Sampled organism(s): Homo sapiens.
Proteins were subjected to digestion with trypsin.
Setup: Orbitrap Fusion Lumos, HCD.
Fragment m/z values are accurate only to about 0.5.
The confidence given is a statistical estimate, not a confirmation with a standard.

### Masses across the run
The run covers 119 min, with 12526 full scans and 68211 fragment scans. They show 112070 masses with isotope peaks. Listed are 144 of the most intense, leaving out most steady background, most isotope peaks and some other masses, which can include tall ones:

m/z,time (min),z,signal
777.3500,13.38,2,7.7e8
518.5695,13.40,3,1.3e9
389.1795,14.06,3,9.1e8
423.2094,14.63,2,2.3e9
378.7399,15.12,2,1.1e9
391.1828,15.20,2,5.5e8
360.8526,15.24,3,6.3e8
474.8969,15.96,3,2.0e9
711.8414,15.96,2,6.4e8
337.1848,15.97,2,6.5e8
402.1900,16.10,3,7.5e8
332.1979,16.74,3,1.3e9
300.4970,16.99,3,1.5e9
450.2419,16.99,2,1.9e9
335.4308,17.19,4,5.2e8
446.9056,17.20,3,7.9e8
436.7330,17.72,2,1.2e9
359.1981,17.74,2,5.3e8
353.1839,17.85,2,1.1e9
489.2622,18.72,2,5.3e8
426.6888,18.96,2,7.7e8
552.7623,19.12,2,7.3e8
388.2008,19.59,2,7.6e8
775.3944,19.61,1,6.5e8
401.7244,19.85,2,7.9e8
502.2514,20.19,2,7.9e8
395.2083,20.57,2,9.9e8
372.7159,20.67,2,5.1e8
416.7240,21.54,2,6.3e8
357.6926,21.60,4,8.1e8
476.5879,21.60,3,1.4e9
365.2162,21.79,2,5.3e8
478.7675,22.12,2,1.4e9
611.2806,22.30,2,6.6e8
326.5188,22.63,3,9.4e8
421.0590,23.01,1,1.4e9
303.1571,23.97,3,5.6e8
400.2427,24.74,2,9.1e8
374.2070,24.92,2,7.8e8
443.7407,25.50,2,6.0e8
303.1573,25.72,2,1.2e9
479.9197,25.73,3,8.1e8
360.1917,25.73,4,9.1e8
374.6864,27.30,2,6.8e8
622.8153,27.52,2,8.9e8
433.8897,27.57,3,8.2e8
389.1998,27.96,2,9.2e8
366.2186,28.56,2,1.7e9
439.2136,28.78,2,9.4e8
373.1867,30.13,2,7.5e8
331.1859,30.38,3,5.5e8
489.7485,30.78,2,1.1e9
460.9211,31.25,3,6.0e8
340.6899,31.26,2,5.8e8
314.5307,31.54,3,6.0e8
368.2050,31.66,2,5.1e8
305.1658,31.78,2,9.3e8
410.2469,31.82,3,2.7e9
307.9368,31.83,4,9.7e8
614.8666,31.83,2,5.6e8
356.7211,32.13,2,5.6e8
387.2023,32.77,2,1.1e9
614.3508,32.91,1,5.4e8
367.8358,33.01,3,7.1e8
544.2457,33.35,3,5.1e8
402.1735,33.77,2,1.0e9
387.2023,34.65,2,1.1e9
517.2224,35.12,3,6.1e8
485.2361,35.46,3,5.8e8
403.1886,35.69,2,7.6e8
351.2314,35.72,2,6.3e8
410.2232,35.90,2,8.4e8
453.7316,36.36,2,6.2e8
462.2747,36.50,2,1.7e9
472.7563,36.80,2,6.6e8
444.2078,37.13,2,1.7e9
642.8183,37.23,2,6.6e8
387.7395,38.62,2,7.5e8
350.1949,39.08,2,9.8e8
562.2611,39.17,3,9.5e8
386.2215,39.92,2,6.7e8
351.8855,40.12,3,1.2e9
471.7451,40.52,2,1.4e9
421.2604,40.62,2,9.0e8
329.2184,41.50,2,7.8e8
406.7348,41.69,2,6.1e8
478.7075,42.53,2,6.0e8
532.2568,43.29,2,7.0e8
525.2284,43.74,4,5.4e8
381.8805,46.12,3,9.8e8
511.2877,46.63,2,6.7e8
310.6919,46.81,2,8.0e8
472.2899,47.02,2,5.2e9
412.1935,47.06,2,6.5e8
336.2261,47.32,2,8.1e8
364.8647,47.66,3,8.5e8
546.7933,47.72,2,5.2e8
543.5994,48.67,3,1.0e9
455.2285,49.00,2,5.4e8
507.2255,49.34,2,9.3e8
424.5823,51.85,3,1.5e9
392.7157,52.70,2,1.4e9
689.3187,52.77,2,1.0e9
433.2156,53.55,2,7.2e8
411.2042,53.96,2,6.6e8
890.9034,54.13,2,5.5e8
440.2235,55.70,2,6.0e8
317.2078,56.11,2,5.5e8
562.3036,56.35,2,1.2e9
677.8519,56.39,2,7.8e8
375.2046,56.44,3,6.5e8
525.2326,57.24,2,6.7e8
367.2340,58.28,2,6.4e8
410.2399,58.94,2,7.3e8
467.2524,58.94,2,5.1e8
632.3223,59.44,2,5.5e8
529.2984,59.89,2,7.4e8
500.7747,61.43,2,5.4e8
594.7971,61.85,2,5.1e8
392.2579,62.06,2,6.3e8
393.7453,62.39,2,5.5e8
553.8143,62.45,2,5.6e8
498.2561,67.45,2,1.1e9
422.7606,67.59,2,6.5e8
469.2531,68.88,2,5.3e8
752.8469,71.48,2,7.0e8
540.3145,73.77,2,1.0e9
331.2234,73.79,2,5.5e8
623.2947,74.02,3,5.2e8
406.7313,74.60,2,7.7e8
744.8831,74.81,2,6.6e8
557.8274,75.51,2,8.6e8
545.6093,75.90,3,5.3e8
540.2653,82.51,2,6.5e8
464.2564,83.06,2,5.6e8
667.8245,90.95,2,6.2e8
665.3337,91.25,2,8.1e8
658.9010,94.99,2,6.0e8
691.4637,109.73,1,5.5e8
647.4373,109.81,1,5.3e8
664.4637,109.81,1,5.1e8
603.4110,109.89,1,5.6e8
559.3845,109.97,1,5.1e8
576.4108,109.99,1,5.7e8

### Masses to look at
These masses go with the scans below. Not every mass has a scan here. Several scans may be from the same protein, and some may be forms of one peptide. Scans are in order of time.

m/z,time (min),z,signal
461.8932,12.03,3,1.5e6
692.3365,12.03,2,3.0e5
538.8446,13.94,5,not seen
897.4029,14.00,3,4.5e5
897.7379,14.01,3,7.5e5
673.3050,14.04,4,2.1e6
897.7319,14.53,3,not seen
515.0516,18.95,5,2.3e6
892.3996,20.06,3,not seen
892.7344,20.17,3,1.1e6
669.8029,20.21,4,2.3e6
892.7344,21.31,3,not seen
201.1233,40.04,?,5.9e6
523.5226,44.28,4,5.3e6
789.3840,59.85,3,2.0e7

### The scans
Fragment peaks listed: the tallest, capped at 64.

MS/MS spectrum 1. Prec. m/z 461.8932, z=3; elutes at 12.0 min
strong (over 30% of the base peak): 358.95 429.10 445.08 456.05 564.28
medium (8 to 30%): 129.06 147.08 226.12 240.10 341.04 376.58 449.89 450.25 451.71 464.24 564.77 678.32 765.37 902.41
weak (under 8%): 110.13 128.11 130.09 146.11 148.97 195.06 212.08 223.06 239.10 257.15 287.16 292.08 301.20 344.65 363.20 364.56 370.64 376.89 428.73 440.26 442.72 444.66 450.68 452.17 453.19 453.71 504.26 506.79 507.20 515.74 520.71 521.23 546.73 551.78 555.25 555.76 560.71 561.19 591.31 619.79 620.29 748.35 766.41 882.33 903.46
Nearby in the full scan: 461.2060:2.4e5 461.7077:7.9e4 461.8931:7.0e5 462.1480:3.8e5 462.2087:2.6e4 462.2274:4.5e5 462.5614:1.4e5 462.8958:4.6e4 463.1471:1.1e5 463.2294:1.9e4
Ranking: {"QQPQHSSSSNGVK": "very strong, 99%"}
From: Myelin expression factor 2 (MYEF2, Q9P2K5)
Fragment assignments: 147.08 = y1+, 504.26 = y5+, 591.31 = y6+, 678.32 = y7+, 765.37 = y8+, 902.41 = y9+, 451.71 = y9++, 515.74 = y10++, 564.28 = y11++, 376.58 = y11+++, 257.15 = b2+, 748.35 = y8-NH3+, 239.10 = b2-H2O+, 240.10 = b2-NH3+, 464.24 = b4-H2O+, 129.06 = y1-H2O+ or b2++, 456.05 = parent-H2O+++, 110.13 = immonium H, 766.41 = y8+ isotope, 903.46 = y9+ isotope

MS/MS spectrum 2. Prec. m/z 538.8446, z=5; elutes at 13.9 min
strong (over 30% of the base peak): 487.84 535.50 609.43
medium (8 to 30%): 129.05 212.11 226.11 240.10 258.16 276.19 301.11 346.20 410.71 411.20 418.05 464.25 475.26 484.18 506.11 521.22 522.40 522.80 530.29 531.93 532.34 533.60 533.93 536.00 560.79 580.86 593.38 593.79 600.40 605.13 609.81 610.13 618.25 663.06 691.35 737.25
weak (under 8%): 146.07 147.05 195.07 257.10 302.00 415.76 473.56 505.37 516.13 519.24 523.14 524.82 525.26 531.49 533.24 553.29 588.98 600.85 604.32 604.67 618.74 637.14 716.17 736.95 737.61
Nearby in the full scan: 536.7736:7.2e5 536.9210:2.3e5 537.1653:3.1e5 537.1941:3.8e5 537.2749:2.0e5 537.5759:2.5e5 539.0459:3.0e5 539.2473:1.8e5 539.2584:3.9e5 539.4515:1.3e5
Ranking: {"QQPQHSSSSNGVKM(+15.99)ENDESAKEEK": "very strong, 99%"}
From: Myelin expression factor 2 (MYEF2, Q9P2K5)
Fragment assignments: 276.19 = y2+, 604.32 = y5+, 691.35 = y6+, 737.25 = y20+++, 257.10 = b2+, 240.10 = b2-NH3+, 464.25 = b4-H2O+, 129.05 = y1-H2O+ or b2++, 535.50 = parent-H2O^5

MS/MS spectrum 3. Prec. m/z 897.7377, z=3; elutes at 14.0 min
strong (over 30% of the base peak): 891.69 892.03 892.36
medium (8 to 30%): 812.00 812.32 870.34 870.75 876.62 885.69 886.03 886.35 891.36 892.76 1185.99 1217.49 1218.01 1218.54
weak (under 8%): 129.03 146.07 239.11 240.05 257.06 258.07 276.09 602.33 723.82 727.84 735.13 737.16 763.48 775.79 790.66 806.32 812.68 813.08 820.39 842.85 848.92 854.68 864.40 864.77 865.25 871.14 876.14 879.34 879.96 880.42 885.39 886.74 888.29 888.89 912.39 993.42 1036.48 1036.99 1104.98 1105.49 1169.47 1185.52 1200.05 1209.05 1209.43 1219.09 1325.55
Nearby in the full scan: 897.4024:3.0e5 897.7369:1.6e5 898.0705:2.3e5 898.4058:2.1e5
Ranking: {"QQPQHSSSSNGVKM(+15.99)ENDESAKEEK via the M+1 peak": "moderate, 75%", "QQPQHSSSSN(+0.98)GVKM(+15.99)ENDESAKEEK": "very weak, 10%"}
From: Myelin expression factor 2 (MYEF2, Q9P2K5)
Fragment assignments (top candidate): 276.09 = y2+, 820.39 = y7+, 1325.55 = y11+, 1036.48 = y19++, 1104.98 = y20++, 1218.01 = y22++, 812.00 = y22+++, 257.06 = b2+, 239.11 = b2-H2O+, 240.05 = b2-NH3+, 602.33 = b5-NH3+, 891.69 = parent-H2O+++

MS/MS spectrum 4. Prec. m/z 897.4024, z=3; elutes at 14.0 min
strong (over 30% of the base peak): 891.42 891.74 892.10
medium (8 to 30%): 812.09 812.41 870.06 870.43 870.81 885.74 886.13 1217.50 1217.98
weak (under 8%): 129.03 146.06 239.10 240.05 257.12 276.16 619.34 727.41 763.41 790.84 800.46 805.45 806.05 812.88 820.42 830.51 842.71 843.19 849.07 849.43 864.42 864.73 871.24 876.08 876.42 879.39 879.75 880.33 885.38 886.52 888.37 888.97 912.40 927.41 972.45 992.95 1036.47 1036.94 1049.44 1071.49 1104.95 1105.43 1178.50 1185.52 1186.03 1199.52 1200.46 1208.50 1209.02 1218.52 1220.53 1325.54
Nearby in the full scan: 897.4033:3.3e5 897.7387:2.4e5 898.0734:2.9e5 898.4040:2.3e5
Relative to scan 1, the neutral mass is about 1306.53 Da heavier. Shared peaks include scan 1's b2+. Shifted by that mass, divided by the ion's charge: that scan's y9++ to 1104.95 (y20++ here), y11++ to 1217.50 (y22++ here), y11+++ to 812.09 (y22+++ here).
Ranking: {"QQPQHSSSSNGVKM(+15.99)ENDESAKEEK": "very strong, 99%"}
From: Myelin expression factor 2 (MYEF2, Q9P2K5)
Fragment assignments: 727.41 = y12++, 1036.47 = y19++, 1104.95 = y20++, 1217.50 = y22++, 812.09 = y22+++, 257.12 = b2+, 880.33 = b8+, 239.10 = b2-H2O+, 891.74 = parent-H2O+++

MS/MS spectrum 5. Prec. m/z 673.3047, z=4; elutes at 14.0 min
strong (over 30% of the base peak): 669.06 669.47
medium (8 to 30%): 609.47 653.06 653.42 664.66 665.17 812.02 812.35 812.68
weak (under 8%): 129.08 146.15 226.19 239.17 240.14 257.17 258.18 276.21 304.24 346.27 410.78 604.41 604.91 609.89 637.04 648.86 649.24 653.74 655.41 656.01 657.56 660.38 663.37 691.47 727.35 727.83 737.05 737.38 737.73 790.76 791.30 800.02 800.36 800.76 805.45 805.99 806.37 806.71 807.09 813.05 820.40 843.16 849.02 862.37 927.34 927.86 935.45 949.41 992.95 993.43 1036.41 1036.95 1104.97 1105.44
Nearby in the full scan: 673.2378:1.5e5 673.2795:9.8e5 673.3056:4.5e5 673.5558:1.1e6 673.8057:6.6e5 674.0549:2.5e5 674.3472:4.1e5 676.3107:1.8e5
Same neutral mass as scan 4, at another charge and at about the same time. Recurring here: that scan's b2+, y19++ and y20++.
Ranking: {"QQPQHSSSSNGVKM(+15.99)ENDESAKEEK": "very strong, 99%"}
From: Myelin expression factor 2 (MYEF2, Q9P2K5)
Fragment assignments: 276.21 = y2+, 820.40 = y7+, 410.78 = y7++, 992.95 = y18++, 1036.41 = y19++, 1104.97 = y20++, 257.17 = b2+, 239.17 = b2-H2O+, 240.14 = b2-NH3+, 812.35 = y22+++ or b15-H2O++, 669.06 = parent-H2O++++

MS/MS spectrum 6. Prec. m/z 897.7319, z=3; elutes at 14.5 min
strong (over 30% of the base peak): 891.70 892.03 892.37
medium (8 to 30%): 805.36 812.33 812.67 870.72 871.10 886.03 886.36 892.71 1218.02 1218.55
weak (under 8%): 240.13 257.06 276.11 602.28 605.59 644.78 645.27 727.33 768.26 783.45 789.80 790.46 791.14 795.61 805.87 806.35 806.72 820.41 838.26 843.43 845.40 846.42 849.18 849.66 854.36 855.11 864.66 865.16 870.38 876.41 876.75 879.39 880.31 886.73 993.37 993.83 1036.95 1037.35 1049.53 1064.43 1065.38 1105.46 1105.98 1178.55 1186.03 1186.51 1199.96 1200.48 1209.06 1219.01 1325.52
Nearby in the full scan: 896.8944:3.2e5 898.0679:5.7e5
Compared with scan 5, this peptide measures about 0.98 Da heavier. Shared peaks include scan 5's b2+, y2+, y7+, y18++ and y20++.
Ranking: {"QQPQHSSSSN(+0.98)GVKM(+15.99)ENDESAKEEK": "very strong, 98%"}
From: Myelin expression factor 2 (MYEF2, Q9P2K5)
Fragment assignments: 276.11 = y2+, 820.41 = y7+, 1049.53 = y9+, 1178.55 = y10+, 1325.52 = y11+, 727.33 = y12++, 805.36 = y14++, 993.37 = y18++, 1036.95 = y19++, 1105.46 = y20++, 1218.02 = y22++, 812.33 = y22+++, 257.06 = b2+, 880.31 = b8+, 240.13 = b2-NH3+, 602.28 = b5-NH3+, 1064.43 = b10-H2O+, 1065.38 = b10-NH3+, 870.72 = b16-NH3++, 892.03 = parent-H2O+++

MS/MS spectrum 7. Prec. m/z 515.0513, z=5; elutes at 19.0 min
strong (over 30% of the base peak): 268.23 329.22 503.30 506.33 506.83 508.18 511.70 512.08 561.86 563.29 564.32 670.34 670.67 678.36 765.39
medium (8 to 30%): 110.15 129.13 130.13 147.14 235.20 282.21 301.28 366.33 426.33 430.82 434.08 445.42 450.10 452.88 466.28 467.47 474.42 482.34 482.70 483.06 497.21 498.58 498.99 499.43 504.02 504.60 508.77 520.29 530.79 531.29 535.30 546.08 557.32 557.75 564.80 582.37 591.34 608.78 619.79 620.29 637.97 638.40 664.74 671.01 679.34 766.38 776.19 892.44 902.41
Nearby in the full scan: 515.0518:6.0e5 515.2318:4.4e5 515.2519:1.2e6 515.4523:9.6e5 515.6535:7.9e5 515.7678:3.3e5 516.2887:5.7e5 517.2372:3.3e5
Compared with scan 1, the neutral mass is about 1187.56 Da heavier. Shared peaks include that scan's y1+, y6+, y7+, y8+ and y9+.
Ranking: {"(+43.01)-REPHPAEAEKQQPQHSSSSNGVK": "strong, 85%"}
From: Myelin expression factor 2 (MYEF2, Q9P2K5)
Fragment assignments: 147.14 = y1+, 591.34 = y6+, 678.36 = y7+, 765.39 = y8+, 902.41 = y9+, 670.67 = y19+++, 329.22 = b2+, 426.33 = b3+, 563.29 = b4+, 282.21 = b4++, 366.33 = b6++, 430.82 = b7++, 466.28 = b8++, 530.79 = b9++, 129.13 = y1-H2O+, 301.28 = a2+, 535.30 = a4+, 511.70 = parent-H2O^5, 110.15 = immonium H, 679.34 = y7+ isotope, 766.38 = y8+ isotope

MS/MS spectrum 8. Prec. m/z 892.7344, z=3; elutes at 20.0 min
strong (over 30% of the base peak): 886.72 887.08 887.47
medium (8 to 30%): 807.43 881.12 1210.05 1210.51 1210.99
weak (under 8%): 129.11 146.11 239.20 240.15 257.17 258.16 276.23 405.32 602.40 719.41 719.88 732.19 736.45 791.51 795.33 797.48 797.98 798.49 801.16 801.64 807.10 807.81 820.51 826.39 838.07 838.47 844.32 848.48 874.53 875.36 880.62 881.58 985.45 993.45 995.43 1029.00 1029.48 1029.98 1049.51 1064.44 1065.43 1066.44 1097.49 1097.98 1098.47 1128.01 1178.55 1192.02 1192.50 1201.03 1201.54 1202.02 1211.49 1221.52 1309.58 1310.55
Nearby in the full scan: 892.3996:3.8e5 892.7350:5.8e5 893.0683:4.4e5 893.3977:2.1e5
Ranking: {"QQPQHSSSSN(+0.98)GVKMENDESAKEEK via the M+1 peak": "strong, 90%"}
From: Myelin expression factor 2 (MYEF2, Q9P2K5)
Fragment assignments: 276.23 = y2+, 820.51 = y7+, 1049.51 = y9+, 1178.55 = y10+, 1309.58 = y11+, 719.41 = y12++, 797.48 = y14++, 1029.00 = y19++, 1097.49 = y20++, 732.19 = y20+++, 1210.51 = y22++, 807.43 = y22+++, 257.17 = b2+, 239.20 = b2-H2O+, 1065.43 = b10-NH3+, 1221.52 = b12-NH3+, 886.72 = parent-H2O+++, 1066.44 = b10-NH3+ isotope, 1310.55 = y11+ isotope

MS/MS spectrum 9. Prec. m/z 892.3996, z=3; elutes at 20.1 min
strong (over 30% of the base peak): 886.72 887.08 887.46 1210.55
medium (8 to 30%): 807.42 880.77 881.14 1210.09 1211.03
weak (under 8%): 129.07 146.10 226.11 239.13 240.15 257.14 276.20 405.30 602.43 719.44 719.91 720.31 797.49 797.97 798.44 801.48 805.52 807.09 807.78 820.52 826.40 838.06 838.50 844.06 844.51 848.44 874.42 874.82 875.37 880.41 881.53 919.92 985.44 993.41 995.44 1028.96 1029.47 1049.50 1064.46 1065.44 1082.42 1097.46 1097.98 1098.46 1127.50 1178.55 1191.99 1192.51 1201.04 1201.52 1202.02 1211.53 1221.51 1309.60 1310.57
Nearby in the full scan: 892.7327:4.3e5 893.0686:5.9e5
Relative to scan 6, the neutral mass is about 16.00 Da lighter. Shared peaks include scan 6's b2+, b8+, y2+, y7+, y9+ and y10+. Shifted by that mass, divided by the ion's charge: that scan's y11+ to 1309.60, y12++ to 719.44, y14++ to 797.49, y19++ to 1028.96, y20++ to 1097.46.
Ranking: {"QQPQHSSSSN(+0.98)GVKMENDESAKEEK": "very strong, 99%"}
From: Myelin expression factor 2 (MYEF2, Q9P2K5)
Fragment assignments: 276.20 = y2+, 820.52 = y7+, 1049.50 = y9+, 1178.55 = y10+, 1309.60 = y11+, 719.44 = y12++, 797.49 = y14++, 1028.96 = y19++, 1097.46 = y20++, 1210.09 = y22++, 807.42 = y22+++, 257.14 = b2+, 880.41 = b8+, 239.13 = b2-H2O+, 1065.44 = b10-NH3+, 1221.51 = b12-NH3+, 886.72 = parent-H2O+++, 1310.57 = y11+ isotope

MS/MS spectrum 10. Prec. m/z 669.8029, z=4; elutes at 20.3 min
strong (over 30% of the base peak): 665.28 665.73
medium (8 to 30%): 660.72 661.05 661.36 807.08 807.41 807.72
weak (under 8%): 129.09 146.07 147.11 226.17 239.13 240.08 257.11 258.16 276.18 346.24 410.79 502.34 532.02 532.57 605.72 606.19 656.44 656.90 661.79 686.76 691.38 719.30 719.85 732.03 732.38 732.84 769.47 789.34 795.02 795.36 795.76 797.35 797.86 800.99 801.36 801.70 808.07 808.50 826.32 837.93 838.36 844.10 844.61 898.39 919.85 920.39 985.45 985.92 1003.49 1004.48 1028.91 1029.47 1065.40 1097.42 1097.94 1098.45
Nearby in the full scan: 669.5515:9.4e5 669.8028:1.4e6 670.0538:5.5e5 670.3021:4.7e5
Ranking: {"QQPQHSSSSN(+0.98)GVKMENDESAKEEK via the M+1 peak": "moderate, 80%", "QQPQHSSSSNGVKMEN(+0.98)DESAKEEK via the M+1 peak": "very weak, 10%"}
From: Myelin expression factor 2 (MYEF2, Q9P2K5)
Fragment assignments (top candidate): 276.18 = y2+, 691.38 = y6+, 410.79 = y7++, 719.30 = y12++, 797.35 = y14++, 898.39 = y16++, 985.45 = y18++, 1028.91 = y19++, 807.41 = y22+++, 257.11 = b2+, 239.13 = b2-H2O+, 240.08 = b2-NH3+, 665.28 = parent-H2O++++

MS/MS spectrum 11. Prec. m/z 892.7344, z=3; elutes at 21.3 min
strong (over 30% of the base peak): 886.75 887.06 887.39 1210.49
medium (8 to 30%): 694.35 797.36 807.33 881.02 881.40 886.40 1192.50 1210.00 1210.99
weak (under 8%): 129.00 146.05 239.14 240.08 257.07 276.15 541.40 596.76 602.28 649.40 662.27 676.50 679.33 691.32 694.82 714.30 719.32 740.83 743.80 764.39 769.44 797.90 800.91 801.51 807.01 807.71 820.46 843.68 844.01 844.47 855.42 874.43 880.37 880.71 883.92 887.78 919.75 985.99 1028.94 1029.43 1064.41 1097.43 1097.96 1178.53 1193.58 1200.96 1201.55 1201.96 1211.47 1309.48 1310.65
Ranking: {"QQPQHSSSSN(+0.98)GVKMENDESAKEEK via the M+1 peak": "strong, 90%"}
From: Myelin expression factor 2 (MYEF2, Q9P2K5)
Fragment assignments: 276.15 = y2+, 691.32 = y6+, 820.46 = y7+, 1178.53 = y10+, 1309.48 = y11+, 719.32 = y12++, 797.36 = y14++, 1028.94 = y19++, 1097.43 = y20++, 1210.49 = y22++, 807.33 = y22+++, 257.07 = b2+, 880.37 = b8+, 239.14 = b2-H2O+, 602.28 = b5-NH3+, 1064.41 = b10-H2O+, 1192.50 = b22-NH3++, 886.75 = parent-H2O+++, 1310.65 = y11+ isotope

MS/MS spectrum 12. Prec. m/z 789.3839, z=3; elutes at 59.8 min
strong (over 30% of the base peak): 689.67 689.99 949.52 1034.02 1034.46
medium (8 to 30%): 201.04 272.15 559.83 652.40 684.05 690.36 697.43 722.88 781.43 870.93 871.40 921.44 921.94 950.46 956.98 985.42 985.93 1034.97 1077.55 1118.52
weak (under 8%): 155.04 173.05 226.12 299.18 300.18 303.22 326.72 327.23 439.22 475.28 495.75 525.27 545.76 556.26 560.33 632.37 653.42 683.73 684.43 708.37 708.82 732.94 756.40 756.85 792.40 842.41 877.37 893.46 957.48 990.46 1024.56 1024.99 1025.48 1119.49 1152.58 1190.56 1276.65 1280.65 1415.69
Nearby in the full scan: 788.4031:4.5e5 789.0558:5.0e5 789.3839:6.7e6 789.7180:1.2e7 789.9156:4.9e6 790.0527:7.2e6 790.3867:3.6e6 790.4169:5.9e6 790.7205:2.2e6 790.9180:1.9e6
Ranking: {"AEVPGATGGDSPHLQPAEPPGEPR": "very strong, 99%"}
From: Myelin expression factor 2 (MYEF2, Q9P2K5)
Fragment assignments: 272.15 = y2+, 652.40 = y6+, 326.72 = y6++, 781.43 = y7+, 949.52 = y9+, 475.28 = y9++, 1077.55 = y10+, 1190.56 = y11+, 756.40 = y14++, 842.41 = y16++, 870.93 = y17++, 921.44 = y18++, 956.98 = y19++, 985.42 = y20++, 1034.02 = y21++, 689.67 = y21+++, 722.88 = y22+++, 201.04 = b2+, 300.18 = b3+, 525.27 = b6+, 1024.99 = y21-H2O++, 173.05 = a2+, 653.42 = y6+ isotope, 950.46 = y9+ isotope

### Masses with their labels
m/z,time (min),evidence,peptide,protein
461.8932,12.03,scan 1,QQPQHSSSSNGVK,MYEF2
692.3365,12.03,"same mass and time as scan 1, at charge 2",QQPQHSSSSNGVK,MYEF2
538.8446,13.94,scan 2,QQPQHSSSSNGVKM(+15.99)ENDESAKEEK,MYEF2
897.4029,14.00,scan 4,QQPQHSSSSNGVKM(+15.99)ENDESAKEEK,MYEF2
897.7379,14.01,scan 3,QQPQHSSSSNGVKM(+15.99)ENDESAKEEK via the M+1 peak (uncertain),MYEF2
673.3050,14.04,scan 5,QQPQHSSSSNGVKM(+15.99)ENDESAKEEK,MYEF2
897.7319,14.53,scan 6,QQPQHSSSSN(+0.98)GVKM(+15.99)ENDESAKEEK,MYEF2
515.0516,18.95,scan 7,(+43.01)-REPHPAEAEKQQPQHSSSSNGVK,MYEF2
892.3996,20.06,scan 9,QQPQHSSSSN(+0.98)GVKMENDESAKEEK,MYEF2
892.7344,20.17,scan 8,QQPQHSSSSN(+0.98)GVKMENDESAKEEK via the M+1 peak,MYEF2
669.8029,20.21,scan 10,QQPQHSSSSN(+0.98)GVKMENDESAKEEK via the M+1 peak (uncertain),MYEF2
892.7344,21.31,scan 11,QQPQHSSSSN(+0.98)GVKMENDESAKEEK via the M+1 peak,MYEF2
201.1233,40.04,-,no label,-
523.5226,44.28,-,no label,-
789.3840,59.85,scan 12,AEVPGATGGDSPHLQPAEPPGEPR,MYEF2

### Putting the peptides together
- Scans 1, 2, 3, 4, 5, 6, 7, 8, 9, 10, 11 and 12: 4 peptides of Myelin expression factor 2 (MYEF2, Q9P2K5). These scans cover residues 7-64 of its 600 residues.